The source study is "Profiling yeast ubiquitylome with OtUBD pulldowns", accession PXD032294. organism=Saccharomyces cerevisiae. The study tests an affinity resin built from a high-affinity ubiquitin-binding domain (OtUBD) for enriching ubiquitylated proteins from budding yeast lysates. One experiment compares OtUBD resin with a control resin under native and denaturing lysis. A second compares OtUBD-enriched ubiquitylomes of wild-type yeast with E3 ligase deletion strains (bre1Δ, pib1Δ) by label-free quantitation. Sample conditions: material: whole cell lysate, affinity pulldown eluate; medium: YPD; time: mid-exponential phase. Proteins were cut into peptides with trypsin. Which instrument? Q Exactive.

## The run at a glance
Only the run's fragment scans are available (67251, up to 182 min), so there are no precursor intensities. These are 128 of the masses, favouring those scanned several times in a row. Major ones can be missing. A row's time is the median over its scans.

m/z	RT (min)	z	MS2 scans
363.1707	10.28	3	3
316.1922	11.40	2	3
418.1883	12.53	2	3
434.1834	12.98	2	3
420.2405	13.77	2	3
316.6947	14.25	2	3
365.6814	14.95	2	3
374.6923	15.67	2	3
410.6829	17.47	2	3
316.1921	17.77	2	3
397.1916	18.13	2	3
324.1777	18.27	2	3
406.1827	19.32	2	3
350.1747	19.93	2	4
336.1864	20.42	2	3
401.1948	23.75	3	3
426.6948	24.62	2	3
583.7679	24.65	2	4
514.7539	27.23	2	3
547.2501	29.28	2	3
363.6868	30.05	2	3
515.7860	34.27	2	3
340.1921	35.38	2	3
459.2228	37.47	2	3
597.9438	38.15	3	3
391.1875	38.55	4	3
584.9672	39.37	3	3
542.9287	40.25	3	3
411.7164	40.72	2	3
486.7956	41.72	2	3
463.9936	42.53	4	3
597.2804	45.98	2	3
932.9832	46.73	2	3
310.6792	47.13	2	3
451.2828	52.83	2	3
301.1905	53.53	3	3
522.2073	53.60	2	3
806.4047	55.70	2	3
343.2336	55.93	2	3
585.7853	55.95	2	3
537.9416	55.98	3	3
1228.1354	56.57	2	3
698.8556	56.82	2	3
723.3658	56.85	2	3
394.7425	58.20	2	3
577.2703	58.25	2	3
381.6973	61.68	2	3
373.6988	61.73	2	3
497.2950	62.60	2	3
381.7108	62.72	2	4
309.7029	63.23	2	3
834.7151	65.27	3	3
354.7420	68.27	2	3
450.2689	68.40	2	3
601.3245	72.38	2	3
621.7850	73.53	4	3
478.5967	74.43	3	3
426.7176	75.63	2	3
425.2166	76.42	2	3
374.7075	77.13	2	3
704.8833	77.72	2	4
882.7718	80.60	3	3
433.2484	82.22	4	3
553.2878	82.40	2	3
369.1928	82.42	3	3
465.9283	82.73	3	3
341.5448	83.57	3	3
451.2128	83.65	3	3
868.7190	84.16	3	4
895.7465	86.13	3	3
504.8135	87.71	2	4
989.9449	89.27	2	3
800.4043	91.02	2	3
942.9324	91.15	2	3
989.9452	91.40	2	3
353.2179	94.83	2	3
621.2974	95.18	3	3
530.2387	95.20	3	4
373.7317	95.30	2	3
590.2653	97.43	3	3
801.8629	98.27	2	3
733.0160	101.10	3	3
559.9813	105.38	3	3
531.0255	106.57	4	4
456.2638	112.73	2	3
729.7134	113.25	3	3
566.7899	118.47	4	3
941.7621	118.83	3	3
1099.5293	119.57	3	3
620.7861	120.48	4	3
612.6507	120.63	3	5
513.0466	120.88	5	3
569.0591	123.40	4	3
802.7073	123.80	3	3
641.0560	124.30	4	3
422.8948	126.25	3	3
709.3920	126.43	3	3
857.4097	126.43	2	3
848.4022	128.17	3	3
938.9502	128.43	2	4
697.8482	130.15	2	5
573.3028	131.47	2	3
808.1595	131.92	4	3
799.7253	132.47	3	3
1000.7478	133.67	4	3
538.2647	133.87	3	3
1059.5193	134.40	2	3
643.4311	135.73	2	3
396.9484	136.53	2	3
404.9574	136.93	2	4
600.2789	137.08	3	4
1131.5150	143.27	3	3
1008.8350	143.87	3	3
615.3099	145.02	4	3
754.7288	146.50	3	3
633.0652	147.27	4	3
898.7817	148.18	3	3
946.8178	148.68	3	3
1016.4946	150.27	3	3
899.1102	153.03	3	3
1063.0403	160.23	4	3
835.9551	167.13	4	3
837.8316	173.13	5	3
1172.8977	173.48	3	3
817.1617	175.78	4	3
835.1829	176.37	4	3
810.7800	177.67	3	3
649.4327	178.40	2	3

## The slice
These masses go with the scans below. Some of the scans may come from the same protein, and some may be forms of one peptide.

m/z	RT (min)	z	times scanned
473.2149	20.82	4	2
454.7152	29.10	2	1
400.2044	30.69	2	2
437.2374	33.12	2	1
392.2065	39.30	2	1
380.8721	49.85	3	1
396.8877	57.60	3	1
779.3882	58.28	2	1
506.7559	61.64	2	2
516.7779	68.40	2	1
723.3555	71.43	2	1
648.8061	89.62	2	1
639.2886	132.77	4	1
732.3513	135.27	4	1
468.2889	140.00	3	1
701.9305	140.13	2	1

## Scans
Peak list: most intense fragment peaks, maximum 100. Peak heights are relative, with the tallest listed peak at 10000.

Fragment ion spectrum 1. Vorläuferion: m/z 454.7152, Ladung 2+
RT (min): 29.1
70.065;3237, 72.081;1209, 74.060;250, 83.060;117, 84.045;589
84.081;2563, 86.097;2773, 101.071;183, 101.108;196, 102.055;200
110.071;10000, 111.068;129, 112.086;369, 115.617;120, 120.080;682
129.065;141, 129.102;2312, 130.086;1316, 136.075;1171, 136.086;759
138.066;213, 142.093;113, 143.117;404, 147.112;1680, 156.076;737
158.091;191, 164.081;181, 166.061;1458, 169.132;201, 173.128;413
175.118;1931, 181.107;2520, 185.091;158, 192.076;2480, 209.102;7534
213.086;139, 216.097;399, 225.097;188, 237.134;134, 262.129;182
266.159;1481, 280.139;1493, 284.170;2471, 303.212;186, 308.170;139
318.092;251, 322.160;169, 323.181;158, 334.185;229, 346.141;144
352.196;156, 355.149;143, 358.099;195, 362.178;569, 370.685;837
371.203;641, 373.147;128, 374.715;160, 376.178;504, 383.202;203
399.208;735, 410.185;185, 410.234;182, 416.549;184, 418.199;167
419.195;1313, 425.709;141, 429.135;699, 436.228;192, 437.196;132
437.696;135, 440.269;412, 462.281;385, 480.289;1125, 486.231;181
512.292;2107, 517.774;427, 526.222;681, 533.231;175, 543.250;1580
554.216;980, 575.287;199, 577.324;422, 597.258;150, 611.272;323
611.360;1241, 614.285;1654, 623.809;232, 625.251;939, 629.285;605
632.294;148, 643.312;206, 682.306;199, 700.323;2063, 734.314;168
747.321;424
Top hit: AHAC[Methylthio]PVHK
Probability: 0.99
Other candidates: none close
From: Protein LDB19 (LDB19, Q12502)
Peak labels:
immonium H: 110.071
b2: 209.102
immonium P: 70.065
immonium K-NH3: 84.081
a2: 181.107
y2: 284.170
y1-H2O: 129.102
y6: 700.323
y1: 147.112
b3: 280.139
y2-H2O: 266.159
y1-NH3: 130.086
y7 2+: 419.195
immonium V: 72.081
y4: 480.289
b6: 625.251
b4: 429.135
y5: 629.285
y4-H2O: 462.281
int. AC[Methylthio]P: 318.092
int. PVH: 334.185
immonium K: 101.108
int. HAC[Methylthio]: 358.099
b3-H2O: 262.129
a6: 597.258
int. VH: 237.134

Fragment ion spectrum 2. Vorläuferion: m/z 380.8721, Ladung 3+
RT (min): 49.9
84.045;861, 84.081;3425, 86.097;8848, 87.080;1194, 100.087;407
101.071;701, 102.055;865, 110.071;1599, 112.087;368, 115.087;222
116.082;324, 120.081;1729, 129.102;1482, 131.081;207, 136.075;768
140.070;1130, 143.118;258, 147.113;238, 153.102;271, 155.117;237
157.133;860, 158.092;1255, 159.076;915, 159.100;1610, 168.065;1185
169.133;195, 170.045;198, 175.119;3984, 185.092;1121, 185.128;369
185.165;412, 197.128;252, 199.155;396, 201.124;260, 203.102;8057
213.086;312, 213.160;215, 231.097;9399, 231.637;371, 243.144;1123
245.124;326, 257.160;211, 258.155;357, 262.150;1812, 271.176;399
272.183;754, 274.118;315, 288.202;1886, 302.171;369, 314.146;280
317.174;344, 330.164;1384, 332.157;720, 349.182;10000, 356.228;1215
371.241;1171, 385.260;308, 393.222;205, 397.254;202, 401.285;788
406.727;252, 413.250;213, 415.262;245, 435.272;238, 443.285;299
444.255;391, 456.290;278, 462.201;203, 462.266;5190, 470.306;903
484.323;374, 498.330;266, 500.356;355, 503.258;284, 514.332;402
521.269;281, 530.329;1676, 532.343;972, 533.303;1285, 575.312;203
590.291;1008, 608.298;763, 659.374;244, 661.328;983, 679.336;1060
Top hit: KSTFGSALSSR
Probability: 0.99
Other candidates: none close
From: Protein LDB19 (LDB19, Q12502)
Peak labels:
y3: 349.182
immonium L/I: 86.097
y4: 462.266
y1: 175.119
immonium K-NH3: 84.081
y2: 262.150
immonium F: 120.081
y5: 533.303
y1-NH3: 158.092
b7: 679.336
b6-H2O: 590.291
b7-H2O: 661.328
int. SA: 159.076
int. AL-CO: 157.133
b6: 608.298
y3-NH3: 332.157
y4-H2O: 444.255
y4 2+: 231.637
int. AL: 185.128
immonium R-NH3: 112.087
y2-NH3: 245.124
b5-H2O: 503.258
b5: 521.269
int. LS: 201.124
int. SA-CO: 131.081

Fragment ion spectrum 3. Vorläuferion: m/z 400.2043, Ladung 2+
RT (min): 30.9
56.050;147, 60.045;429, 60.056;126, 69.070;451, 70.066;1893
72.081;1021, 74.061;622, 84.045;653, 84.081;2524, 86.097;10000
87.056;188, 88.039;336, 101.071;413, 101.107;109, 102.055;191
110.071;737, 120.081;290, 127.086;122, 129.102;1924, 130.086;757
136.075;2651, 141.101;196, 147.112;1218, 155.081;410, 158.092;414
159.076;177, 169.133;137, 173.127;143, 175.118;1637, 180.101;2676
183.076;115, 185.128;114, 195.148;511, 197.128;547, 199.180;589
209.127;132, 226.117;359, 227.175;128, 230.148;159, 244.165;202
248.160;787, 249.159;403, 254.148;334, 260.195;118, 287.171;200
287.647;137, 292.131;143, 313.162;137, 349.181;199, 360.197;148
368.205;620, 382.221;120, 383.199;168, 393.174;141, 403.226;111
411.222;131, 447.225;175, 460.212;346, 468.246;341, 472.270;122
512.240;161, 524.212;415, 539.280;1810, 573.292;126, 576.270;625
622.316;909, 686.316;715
Top hit: IM[Oxidation]AGYTK
Probability: 0.99
Other candidates: none close
From: Protein LDB19 (LDB19, Q12502)
Peak labels:
immonium L/I: 86.097
immonium Y: 136.075
immonium K-NH3: 84.081
y1-H2O: 129.102
y5: 539.280
y1: 147.112
y6-CH4SO: 622.316
y2: 248.160
y1-NH3: 130.086
y6: 686.316
immonium T: 74.061
parent-CH4SO 2+: 368.205
b2-CH4SO: 197.128
y4: 468.246
y2-H2O: 230.148
int. AGY: 292.131
int. AGYT: 393.174
y3: 411.222
immonium K: 101.107

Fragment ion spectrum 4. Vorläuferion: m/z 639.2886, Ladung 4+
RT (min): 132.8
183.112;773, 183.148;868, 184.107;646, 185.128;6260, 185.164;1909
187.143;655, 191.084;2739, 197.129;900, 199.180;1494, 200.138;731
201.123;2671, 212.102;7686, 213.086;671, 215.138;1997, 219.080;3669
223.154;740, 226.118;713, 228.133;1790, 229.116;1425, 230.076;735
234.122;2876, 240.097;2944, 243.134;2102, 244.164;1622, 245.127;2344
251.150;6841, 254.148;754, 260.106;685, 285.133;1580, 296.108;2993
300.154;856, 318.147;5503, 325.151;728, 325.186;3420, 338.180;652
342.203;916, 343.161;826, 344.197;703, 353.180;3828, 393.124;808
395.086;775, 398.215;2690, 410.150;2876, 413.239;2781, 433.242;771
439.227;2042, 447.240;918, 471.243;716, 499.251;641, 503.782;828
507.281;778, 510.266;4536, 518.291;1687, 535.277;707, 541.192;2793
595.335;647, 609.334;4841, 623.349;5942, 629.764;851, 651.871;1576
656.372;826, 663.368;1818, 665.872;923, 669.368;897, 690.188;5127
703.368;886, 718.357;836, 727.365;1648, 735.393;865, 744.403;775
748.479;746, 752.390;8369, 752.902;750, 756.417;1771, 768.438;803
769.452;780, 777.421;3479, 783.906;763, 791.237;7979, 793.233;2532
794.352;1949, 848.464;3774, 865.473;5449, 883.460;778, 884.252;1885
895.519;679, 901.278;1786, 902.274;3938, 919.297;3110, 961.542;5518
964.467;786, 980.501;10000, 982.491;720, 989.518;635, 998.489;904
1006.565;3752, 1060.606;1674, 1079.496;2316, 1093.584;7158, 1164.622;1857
Top hit: IHFHKPFVPNISSMQTC[Methylthio]MNC[Methylthio]K
Probability: 0.99
Other candidates: none close
From: Protein LDB19 (LDB19, Q12502)
Peak labels:
y6: 791.237
b2: 251.150
y5: 690.188
b10 2+: 609.334
y7-NH3: 902.274
b8: 1006.565
int. PNI: 325.186
y7: 919.297
y2: 296.108
y3: 410.150
y4: 541.192
b3: 398.215
b5: 663.368
y7-H2O: 901.278
b11 2+: 665.872
b17-H2O 2+: 998.489
b8 2+: 503.782
y3-NH3: 393.124
a4: 507.281
int. C[Methylthio]MN: 395.086
b13-NH3 2+: 744.403
b6 3+: 254.148
b13 2+: 752.902
a2: 223.154
b4: 535.277
int. PFV: 344.197
int. PNISS: 499.251
b8-NH3: 989.518
Looks chimeric with: LALDLEIATYR, charge 2, m/z 639.36; its peaks: b2 185.128, y2 338.180, b4 413.239, y3 439.227, y4 510.266, y5 623.349, y6 752.390, y7 865.473, y8 980.501, y9 1093.584, y10 1164.622

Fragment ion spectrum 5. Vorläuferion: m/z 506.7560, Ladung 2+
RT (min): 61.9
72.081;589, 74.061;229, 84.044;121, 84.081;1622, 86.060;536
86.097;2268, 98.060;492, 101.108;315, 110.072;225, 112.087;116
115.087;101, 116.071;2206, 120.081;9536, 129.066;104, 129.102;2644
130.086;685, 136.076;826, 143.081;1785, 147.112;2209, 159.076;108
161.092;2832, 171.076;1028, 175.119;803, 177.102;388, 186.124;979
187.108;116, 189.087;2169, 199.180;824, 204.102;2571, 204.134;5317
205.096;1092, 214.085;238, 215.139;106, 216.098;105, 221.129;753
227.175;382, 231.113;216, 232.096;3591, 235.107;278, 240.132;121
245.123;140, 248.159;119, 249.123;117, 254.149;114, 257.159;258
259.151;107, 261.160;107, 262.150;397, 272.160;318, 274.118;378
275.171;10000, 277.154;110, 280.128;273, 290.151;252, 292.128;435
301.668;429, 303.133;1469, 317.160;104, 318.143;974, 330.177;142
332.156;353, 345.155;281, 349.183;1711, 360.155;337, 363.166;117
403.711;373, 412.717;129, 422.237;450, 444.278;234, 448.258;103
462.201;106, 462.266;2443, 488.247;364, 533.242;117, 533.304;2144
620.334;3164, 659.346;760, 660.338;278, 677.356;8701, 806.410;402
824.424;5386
Against scan 2, the neutral mass is about 128.10 Da lighter. Recurring here: that scan's y1, y2, y3, y4 and y5.
Top hit: STFGSALSSR
Probability: 0.99
Other candidates: none close
From: Protein LDB19 (LDB19, Q12502)
Peak labels:
immonium F: 120.081
y7: 677.356
y8: 824.424
y6: 620.334
a2: 161.092
y4: 462.266
immonium L/I: 86.097
b2: 189.087
y5: 533.304
y3: 349.183
int. FG: 205.096
b2-H2O: 171.076
b3-H2O: 318.143
y1: 175.119
y7-H2O: 659.346
int. TF-CO: 221.129
int. FGS: 292.128
y6-H2O 2+: 301.668
y8-H2O: 806.410
y2: 262.150
int. FG-CO: 177.102
int. FGS-H2O: 274.118
y8-H2O 2+: 403.711
y3-NH3: 332.156
int. SAL: 272.160
immonium T: 74.061
int. TF-H2O: 231.113
y7-H2O 2+: 330.177
y2-NH3: 245.123
y8 2+: 412.717
int. TF: 249.123
int. FGSA: 363.166
immonium R-NH3: 112.087
int. SAL-H2O: 254.149
int. SA: 159.076
b5-H2O: 462.201
int. GSA: 216.098

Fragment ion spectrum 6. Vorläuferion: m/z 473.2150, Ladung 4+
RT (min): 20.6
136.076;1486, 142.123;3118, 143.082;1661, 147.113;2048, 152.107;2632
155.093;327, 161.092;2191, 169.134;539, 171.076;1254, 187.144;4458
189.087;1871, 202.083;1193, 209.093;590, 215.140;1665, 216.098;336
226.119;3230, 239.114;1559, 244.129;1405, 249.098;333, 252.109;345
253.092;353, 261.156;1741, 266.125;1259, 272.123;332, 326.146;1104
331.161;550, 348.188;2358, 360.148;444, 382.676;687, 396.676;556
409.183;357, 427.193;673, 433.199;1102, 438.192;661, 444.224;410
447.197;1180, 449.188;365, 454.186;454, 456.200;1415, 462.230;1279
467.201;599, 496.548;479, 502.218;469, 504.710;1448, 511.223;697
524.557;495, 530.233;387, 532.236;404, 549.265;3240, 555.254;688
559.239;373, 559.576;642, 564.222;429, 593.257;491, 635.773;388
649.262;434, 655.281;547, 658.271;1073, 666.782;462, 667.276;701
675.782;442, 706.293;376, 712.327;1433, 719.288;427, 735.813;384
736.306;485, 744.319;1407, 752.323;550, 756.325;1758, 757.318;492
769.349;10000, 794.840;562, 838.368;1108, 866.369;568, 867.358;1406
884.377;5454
Top hit: LTSTHQSNHN[Deamidated]GYSNSNK
Probability: 0.98
Other candidates: none close
From: Protein LDB19 (LDB19, Q12502)
Peak labels:
y7: 769.349
y8: 884.377
a2: 187.144
y5: 549.265
y3: 348.188
int. TS-CO: 161.092
y1: 147.113
int. TS: 189.087
y2: 261.156
b2: 215.140
int. TH: 239.114
immonium Y: 136.076
y6: 712.327
y13 2+: 744.319
y8-NH3: 867.358
y2-NH3: 244.129
y4: 462.230
int. HQ: 266.125
int. TS-H2O: 171.076
int. SN: 202.083
int. STH: 326.146
y12-NH3 2+: 667.276
y9 2+: 511.223
int. TSTH: 427.193
y15 3+ iso1: 559.576
int. HQSN: 467.201
y8-H2O: 866.369
y14 2+: 794.840
y3-NH3: 331.161
y7-NH3: 752.323
y13 3+: 496.548
y9-H2O 2+: 502.218
y12-H2O 2+: 666.782
y12 2+: 675.782
y4-H2O: 444.224
y5-NH3: 532.236
y14 3+: 530.233
y13-NH3 2+: 735.813
b13-NH3 2+: 706.293
y15 3+: 559.239
int. HN[Deamidated]: 253.092
int. NH: 252.109
int. QS: 216.098

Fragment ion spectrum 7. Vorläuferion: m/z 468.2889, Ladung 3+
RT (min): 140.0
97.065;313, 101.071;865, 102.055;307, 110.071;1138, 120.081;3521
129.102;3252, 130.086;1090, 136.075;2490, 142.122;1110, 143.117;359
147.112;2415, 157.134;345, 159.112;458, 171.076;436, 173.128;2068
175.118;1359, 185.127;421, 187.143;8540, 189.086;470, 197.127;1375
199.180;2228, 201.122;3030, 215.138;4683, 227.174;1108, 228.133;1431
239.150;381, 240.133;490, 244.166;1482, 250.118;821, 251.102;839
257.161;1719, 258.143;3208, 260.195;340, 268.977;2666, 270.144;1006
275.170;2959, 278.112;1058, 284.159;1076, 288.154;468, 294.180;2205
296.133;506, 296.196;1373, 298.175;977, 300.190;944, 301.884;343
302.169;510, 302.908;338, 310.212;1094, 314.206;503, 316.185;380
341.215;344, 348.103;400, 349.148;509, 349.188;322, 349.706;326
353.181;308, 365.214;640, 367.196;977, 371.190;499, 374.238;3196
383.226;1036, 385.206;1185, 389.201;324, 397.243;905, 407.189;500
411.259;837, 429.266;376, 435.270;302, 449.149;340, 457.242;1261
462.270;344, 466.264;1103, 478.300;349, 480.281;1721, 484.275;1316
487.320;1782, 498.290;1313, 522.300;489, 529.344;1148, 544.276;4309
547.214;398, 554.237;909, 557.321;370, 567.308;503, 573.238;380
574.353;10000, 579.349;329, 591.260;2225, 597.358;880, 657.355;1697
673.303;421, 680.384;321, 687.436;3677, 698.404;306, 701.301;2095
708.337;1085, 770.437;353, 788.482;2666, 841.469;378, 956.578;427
Top hit: ITITSVTLSLVQK
Probability: 0.99
Other candidates: none close
From: Protein LDB19 (LDB19, Q12502)
Peak labels:
y5: 574.353
a2: 187.143
b2: 215.138
y6: 687.436
y1-H2O: 129.102
y2-NH3: 258.143
y3: 374.238
int. VT: 201.122
y2: 275.170
y7: 788.482
y1: 147.112
int. VT-CO: 173.128
y4: 487.320
y2-H2O: 257.161
y4 2+: 244.166
int. VQ: 228.133
b2-H2O: 197.127
int. VTL-H2O: 296.196
b5-H2O: 498.290
b3-H2O: 310.212
y1-NH3: 130.086
int. ITS-H2O: 284.159
int. TSV-H2O: 270.144
int. TIT-H2O: 298.175
int. SLV: 300.190
b6-H2O: 597.358
immonium Q: 101.071
b4-H2O: 411.259
int. ITS: 302.169
int. VTL: 314.206
int. TS: 189.086
int. TSV: 288.154
int. TS-H2O: 171.076
y9-H2O: 956.578
int. TIT: 316.185
b4: 429.266
y5-NH3: 557.321
int. LVQ: 341.215
int. TSVT: 389.201
b7-H2O: 698.404
y8-H2O 2+: 435.270

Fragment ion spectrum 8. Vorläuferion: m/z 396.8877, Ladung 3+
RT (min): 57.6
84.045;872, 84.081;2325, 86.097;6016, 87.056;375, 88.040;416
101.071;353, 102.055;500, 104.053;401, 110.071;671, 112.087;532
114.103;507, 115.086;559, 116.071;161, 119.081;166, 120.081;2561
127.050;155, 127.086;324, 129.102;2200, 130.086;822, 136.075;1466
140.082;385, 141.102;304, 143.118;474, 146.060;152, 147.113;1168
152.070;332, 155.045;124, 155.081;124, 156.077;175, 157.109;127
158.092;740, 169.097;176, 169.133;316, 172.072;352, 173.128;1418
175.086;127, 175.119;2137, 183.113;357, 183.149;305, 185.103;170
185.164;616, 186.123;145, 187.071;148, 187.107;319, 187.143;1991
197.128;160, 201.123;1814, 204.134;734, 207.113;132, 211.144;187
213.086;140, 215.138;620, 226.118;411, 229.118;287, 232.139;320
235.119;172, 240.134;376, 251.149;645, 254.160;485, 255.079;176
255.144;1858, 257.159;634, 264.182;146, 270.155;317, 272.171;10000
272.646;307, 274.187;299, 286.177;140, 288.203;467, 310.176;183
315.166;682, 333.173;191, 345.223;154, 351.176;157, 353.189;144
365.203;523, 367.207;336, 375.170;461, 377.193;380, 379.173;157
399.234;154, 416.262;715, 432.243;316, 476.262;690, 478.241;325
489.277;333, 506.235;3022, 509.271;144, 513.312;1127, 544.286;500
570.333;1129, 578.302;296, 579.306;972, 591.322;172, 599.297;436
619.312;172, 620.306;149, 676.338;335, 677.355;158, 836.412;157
Top hit: RYGELGPQIR
Probability: 0.99
Other candidates: none close
From: Protein LDB19 (LDB19, Q12502)
Peak labels:
immonium L/I: 86.097
b4: 506.235
y1: 175.119
immonium Y: 136.075
y5: 570.333
y4: 513.312
immonium E-H2O: 84.045
y1-NH3: 158.092
y3: 416.262
y4 2+: 257.159
immonium R-NH3: 112.087
immonium E: 102.055
y2: 288.203
b3: 377.193
immonium Q: 101.071
b6: 676.338
a4: 478.241
a5: 591.322
b5: 619.312
y3-NH3: 399.234
y1-H2O: 157.109

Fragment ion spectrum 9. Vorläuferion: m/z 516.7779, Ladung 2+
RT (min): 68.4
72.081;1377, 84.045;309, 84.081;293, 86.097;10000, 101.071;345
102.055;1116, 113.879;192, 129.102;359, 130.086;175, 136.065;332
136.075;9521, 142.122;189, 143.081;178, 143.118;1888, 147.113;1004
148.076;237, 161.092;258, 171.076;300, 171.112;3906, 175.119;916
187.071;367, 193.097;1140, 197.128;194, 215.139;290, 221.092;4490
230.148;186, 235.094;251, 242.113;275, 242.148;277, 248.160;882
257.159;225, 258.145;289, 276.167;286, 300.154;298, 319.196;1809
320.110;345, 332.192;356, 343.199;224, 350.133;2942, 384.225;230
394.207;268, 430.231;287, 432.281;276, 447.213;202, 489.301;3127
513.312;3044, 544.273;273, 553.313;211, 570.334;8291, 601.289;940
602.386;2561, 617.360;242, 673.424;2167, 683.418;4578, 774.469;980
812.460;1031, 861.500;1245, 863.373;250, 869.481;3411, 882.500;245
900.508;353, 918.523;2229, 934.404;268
Compared with scan 8, the neutral mass is about 156.10 Da lighter. The peaks in common include scan 8's y1, y4, y4 2+ and y5. Moved by the same mass: that scan's b3 to 221.092 (b2 here), b4 to 350.133 (b3 here).
Top hit: YGELGPQIR
Probability: 0.99
Other candidates: none close
From: Protein LDB19 (LDB19, Q12502)
Peak labels:
immonium L/I: 86.097
immonium Y: 136.075
y5: 570.334
y6: 683.418
b2: 221.092
int. LG: 171.112
y8: 869.481
y4: 513.312
b3: 350.133
int. LG-CO: 143.118
a2: 193.097
immonium E: 102.055
y7: 812.460
y1: 175.119
int. GE: 187.071
immonium Q: 101.071
immonium E-H2O: 84.045
int. GEL: 300.154
int. QI: 242.148
y4 2+: 257.159
y5-NH3: 553.313

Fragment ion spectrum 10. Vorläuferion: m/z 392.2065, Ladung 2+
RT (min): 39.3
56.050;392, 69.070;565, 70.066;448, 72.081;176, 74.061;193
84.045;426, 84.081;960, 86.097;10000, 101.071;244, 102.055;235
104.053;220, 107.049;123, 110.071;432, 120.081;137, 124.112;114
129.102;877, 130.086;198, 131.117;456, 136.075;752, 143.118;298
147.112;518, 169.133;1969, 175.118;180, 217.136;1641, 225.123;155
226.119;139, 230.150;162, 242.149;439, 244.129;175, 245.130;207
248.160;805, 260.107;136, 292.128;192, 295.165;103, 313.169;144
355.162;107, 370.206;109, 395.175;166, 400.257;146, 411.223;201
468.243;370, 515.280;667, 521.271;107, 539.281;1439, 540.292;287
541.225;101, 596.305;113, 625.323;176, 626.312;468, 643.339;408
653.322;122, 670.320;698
Relative to scan 3, this peptide measures about 16.00 Da lighter. The peaks in common include that scan's y1, y2, y3, y4 and y5. Shifted by that mass: scan 3's y6 to 670.320.
Top hit: IMAGYTK
Probability: 0.99
Other candidates: none close
From: Protein LDB19 (LDB19, Q12502)
Peak labels:
immonium L/I: 86.097
a2: 217.136
y5: 539.281
immonium K-NH3: 84.081
y1-H2O: 129.102
y2: 248.160
immonium Y: 136.075
y6: 670.320
y1: 147.112
y4: 468.243
immonium M: 104.053
b2: 245.130
y3: 411.223
y1-NH3: 130.086
immonium T: 74.061
int. AGY: 292.128
y2-H2O: 230.150
int. MAG: 260.107
y5-H2O: 521.271

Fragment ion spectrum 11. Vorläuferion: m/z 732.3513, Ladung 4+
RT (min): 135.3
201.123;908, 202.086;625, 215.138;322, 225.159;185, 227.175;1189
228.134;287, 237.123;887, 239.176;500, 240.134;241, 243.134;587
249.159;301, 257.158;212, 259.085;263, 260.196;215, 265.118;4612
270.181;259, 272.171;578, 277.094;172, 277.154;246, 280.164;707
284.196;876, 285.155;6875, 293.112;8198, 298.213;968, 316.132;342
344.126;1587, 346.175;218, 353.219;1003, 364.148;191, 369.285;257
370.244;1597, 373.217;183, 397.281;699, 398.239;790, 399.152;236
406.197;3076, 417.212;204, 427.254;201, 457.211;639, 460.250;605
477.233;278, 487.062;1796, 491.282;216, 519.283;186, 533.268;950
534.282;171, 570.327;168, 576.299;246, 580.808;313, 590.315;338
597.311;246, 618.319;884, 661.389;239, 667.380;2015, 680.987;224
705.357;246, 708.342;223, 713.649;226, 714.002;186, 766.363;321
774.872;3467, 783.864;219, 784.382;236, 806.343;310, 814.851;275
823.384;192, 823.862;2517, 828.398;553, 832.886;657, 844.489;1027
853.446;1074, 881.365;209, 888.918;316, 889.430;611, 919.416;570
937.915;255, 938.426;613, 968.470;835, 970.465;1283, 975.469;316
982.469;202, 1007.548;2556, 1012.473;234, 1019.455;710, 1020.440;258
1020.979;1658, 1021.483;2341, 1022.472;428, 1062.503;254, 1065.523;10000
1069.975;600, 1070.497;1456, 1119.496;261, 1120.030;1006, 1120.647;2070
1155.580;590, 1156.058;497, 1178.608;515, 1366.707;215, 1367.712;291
Top hit: YELIAVVTYIDPHRNS[Phospho]FSSGHSTPR
Probability: 0.80
Other candidates: something else (0.20)
From: Protein LDB19 (LDB19, Q12502), if the peptide is right
Peak labels:
b2: 293.112
a2: 265.118
y14-H3PO4 2+: 774.872
b3: 406.197
y14 2+: 823.862
y18-H3PO4 2+ iso1: 1021.483
y18-H3PO4 2+: 1020.979
y17-H3PO4 2+: 970.465
int. LIA: 298.213
int. IAV: 284.196
y17 2+: 1019.455
int. LIAV: 397.281
y4: 460.250
y18 2+: 1069.975
y21-H3PO4 2+: 1155.580
y2: 272.171
y8: 828.398
b5: 590.315
y9: 975.469
y16-H3PO4 2+: 888.918
y14-H2O 2+: 814.851
y19 2+: 1119.496
int. AVV: 270.181
y16 2+: 937.915
y5: 597.311
y18 3+: 713.649
a4: 491.282
y15 2+: 881.365
int. ELIA: 427.254
b4: 519.283
y3: 373.217

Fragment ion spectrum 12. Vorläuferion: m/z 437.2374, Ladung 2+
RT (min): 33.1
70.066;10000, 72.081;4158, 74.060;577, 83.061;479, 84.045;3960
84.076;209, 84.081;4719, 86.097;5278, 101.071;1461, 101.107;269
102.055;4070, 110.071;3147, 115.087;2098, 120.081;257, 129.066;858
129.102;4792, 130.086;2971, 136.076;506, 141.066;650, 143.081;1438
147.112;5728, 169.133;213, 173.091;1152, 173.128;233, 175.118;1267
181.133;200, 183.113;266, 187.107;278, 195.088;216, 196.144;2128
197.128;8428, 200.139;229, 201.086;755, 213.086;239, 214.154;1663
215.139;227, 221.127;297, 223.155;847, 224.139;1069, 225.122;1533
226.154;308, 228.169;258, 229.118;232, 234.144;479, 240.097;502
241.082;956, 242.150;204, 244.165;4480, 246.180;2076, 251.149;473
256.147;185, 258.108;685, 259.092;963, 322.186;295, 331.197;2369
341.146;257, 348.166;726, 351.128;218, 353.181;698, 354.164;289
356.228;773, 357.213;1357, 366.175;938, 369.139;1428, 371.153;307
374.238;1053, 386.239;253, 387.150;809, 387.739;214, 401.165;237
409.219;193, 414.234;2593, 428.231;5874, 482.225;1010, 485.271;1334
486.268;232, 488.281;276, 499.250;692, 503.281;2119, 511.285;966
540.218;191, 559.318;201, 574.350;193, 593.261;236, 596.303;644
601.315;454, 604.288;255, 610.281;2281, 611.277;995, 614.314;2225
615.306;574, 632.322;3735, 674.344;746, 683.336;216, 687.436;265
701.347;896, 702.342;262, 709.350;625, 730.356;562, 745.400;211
Top hit: QLEEQVK
Probability: 0.99
Other candidates: none close
From: Protein LDB19 (LDB19, Q12502)
Peak labels:
parent-H2O 2+: 428.231
y1: 147.112
immonium L/I: 86.097
y1-H2O: 129.102
immonium K-NH3: 84.081
immonium V: 72.081
immonium E: 102.055
immonium E-H2O: 84.045
y5: 632.322
y1-NH3: 130.086
b5-H2O: 610.281
y5-H2O: 614.314
y4: 503.281
y2: 246.180
a2: 214.154
b2-NH3: 225.122
a1: 101.071
int. EEQ-H2O: 369.139
y3-NH3: 357.213
y4-H2O: 485.271
b2-H2O: 224.139
y3: 374.238
b4-H2O: 482.225
int. EEQ: 387.150
y3-H2O: 356.228
b3-H2O: 353.181
b6-H2O: 709.350
b3-NH3: 354.164
immonium K: 101.107
y2-H2O: 228.169
y6: 745.400
b2: 242.150

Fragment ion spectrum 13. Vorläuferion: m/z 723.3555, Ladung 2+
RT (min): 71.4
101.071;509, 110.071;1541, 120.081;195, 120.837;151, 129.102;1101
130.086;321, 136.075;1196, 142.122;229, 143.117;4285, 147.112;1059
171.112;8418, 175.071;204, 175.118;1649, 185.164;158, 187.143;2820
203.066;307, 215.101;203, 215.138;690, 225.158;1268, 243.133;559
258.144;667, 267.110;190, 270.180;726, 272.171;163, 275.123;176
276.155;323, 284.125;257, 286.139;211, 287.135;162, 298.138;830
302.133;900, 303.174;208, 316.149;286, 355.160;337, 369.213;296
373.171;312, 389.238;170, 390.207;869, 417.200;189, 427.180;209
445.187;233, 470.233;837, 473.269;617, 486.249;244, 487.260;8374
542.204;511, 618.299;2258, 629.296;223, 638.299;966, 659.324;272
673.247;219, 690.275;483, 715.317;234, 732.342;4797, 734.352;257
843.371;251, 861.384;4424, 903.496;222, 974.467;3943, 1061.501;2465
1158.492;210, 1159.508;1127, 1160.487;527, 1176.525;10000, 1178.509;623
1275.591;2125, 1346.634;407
Top hit: VAVN[Deamidated]SLENMPSQR
Probability: 0.99
Other candidates: none close
From: Protein LDB19 (LDB19, Q12502)
Peak labels:
y10: 1176.525
b2: 171.112
y4: 487.260
y6: 732.342
y7: 861.384
a2: 143.117
y8: 974.467
y9: 1061.501
y5: 618.299
y11: 1275.591
y1: 175.118
y10-NH3: 1159.508
y11 2+: 638.299
int. VN[Deamidated]S: 302.133
y3: 390.207
y4-NH3: 470.233
int. N[Deamidated]SL-H2O: 298.138
b3: 270.180
int. LE-CO: 215.138
int. LE: 243.133
immonium Q: 101.071
y12: 1346.634
int. AVN[Deamidated]S: 373.171
int. N[Deamidated]S: 203.066
int. N[Deamidated]SL: 316.149
int. VN[Deamidated]S-H2O: 284.125
y7-H2O: 843.371
y6-NH3: 715.317
int. N[Deamidated]SLE: 445.187
y11-H2O 2+: 629.296
int. AVN[Deamidated]: 286.139
y2: 303.174
int. N[Deamidated]S-CO: 175.071
int. VN[Deamidated]: 215.101

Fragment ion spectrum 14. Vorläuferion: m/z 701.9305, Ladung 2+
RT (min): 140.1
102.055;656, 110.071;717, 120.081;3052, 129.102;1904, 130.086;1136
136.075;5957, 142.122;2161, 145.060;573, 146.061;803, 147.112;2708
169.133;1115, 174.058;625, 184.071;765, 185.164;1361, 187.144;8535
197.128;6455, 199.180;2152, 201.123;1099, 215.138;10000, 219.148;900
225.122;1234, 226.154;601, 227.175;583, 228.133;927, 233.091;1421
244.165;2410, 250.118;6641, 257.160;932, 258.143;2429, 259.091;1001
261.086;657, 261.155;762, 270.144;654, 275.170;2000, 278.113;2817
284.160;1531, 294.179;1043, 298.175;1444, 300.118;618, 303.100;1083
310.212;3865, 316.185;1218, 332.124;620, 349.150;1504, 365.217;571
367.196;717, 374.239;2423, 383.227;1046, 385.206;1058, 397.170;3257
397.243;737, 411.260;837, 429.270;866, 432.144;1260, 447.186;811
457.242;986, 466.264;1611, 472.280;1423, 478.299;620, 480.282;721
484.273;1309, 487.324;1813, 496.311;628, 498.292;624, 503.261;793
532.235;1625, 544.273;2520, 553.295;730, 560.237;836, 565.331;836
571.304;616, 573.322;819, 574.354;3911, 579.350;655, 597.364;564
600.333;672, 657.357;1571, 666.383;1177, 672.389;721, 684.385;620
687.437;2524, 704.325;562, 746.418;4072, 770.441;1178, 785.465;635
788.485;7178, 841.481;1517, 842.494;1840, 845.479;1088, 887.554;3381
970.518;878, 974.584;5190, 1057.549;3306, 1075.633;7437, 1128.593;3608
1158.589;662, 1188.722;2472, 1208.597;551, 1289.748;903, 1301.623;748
Same neutral mass as scan 7, at another charge and at about the same time. Recurring here: that scan's b4, y1, y2, y3, y4, y5, y6 and y7.
Top hit: ITITSVTLSLVQK
Probability: 0.99
Other candidates: none close
From: Protein LDB19 (LDB19, Q12502)
Peak labels:
b2: 215.138
a2: 187.144
y10: 1075.633
y7: 788.485
b2-H2O: 197.128
y9: 974.584
y5: 574.354
b3-H2O: 310.212
y8: 887.554
y1: 147.112
y6: 687.437
y11: 1188.722
y2-NH3: 258.143
y3: 374.239
y2: 275.170
y1-H2O: 129.102
y4: 487.324
int. TIT-H2O: 298.175
int. TIT: 316.185
y1-NH3: 130.086
int. VT: 201.123
y2-H2O: 257.160
int. VQ: 228.133
b4: 429.270
b4-H2O: 411.260
b5-H2O: 498.292
b6-H2O: 597.364

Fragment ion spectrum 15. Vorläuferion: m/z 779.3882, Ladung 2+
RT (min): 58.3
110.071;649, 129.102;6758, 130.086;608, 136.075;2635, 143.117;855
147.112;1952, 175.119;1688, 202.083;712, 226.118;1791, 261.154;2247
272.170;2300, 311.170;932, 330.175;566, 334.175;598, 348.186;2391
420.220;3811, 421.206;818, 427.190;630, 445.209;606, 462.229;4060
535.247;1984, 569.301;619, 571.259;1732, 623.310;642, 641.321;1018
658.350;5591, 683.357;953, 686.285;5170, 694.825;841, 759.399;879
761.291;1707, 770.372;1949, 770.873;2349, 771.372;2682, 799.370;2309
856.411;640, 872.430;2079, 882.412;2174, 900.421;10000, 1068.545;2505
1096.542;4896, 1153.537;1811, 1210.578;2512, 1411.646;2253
Top hit: RMGPEDITPVNSNK
Probability: 0.99
Other candidates: none close
From: Protein LDB19 (LDB19, Q12502)
Peak labels:
b8: 900.421
y1-H2O: 129.102
y6: 658.350
b6: 686.285
b10: 1096.542
y4: 462.229
a7: 771.372
b11: 1210.578
a10: 1068.545
y3: 348.186
parent-NH3 2+: 770.873
b7: 799.370
b13: 1411.646
y2: 261.154
b8-H2O: 882.412
a8: 872.430
y1: 147.112
parent-H2O 2+: 770.372
b5: 571.259
y6-NH3: 641.321
int. PVN: 311.170
y7: 759.399
int. NS: 202.083
y1-NH3: 130.086
y4-NH3: 445.209
y3-H2O: 330.175

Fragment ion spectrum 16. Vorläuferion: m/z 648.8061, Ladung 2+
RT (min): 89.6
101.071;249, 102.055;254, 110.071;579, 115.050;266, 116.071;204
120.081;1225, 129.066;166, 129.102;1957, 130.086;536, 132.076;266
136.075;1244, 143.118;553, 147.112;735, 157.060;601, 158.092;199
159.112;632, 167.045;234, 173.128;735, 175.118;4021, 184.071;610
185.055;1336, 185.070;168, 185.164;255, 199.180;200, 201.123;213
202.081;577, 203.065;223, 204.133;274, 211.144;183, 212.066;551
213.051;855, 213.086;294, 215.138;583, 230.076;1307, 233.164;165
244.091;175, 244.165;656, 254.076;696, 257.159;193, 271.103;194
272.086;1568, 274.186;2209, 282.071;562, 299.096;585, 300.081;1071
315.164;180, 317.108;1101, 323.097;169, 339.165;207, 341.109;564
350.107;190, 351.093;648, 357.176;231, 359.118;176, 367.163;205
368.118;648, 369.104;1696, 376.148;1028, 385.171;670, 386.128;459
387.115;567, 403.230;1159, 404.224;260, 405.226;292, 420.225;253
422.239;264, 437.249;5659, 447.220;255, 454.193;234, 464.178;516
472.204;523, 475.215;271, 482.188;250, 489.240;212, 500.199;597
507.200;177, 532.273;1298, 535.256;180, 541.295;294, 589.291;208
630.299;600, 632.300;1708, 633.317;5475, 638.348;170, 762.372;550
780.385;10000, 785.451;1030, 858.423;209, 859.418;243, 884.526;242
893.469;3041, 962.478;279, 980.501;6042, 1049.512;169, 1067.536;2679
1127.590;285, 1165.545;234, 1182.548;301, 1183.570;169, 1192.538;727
Top hit: NN[Deamidated]SSLFTEEVR
Probability: 0.95
Other candidates: N[Deamidated]NSSLFTEEVR (0.05)
From: Protein LDB19 (LDB19, Q12502)
Peak labels, taking the likeliest candidate:
y6: 780.385
y8: 980.501
y5: 633.317
y1: 175.118
y7: 893.469
y9: 1067.536
y2: 274.186
int. N[Deamidated]S-H2O: 185.055
b2: 230.076
y4: 532.273
immonium F: 120.081
y3: 403.230
b3: 317.108
b3-NH3: 300.081
b2-NH3: 213.051
int. SL-CO: 173.128
b5-NH3: 500.199
b3-H2O: 299.096
a2: 202.081
b4-NH3: 387.115
b2-H2O: 212.066
y6-H2O: 762.372
b4-H2O: 386.128
y10: 1182.548
immonium E: 102.055
int. N[Deamidated]S: 203.065
int. SL: 201.123
y1-NH3: 158.092
y2-NH3: 257.159

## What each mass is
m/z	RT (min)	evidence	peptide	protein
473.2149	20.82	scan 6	LTSTHQSNHN[Deamidated]GYSNSNK	LDB19
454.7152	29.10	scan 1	AHAC[Methylthio]PVHK	LDB19
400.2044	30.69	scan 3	IM[Oxidation]AGYTK	LDB19
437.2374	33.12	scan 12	QLEEQVK	LDB19
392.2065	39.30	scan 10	IMAGYTK	LDB19
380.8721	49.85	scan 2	KSTFGSALSSR	LDB19
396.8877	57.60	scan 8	RYGELGPQIR	LDB19
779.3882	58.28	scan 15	RMGPEDITPVNSNK	LDB19
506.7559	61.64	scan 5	STFGSALSSR	LDB19
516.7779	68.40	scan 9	YGELGPQIR	LDB19
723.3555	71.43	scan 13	VAVN[Deamidated]SLENMPSQR	LDB19
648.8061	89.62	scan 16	NN[Deamidated]SSLFTEEVR (site uncertain)	LDB19
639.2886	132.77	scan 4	IHFHKPFVPNISSMQTC[Methylthio]MNC[Methylthio]K	LDB19
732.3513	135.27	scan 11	YELIAVVTYIDPHRNS[Phospho]FSSGHSTPR (uncertain)	LDB19, if the peptide is right
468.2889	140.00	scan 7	ITITSVTLSLVQK	LDB19
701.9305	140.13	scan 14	ITITSVTLSLVQK	LDB19

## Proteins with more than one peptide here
- Scans 1, 2, 3, 4, 5, 6, 7, 8, 9, 10, 12, 13, 14, 15 and 16: 13 peptides of Protein LDB19 (LDB19, Q12502). These scans cover residues 6-22, 91-101, 132-172, 336-343, 348-354, 370-392, 464-474 and 612-625 of its 818 residues. Scan 11 may belong here too.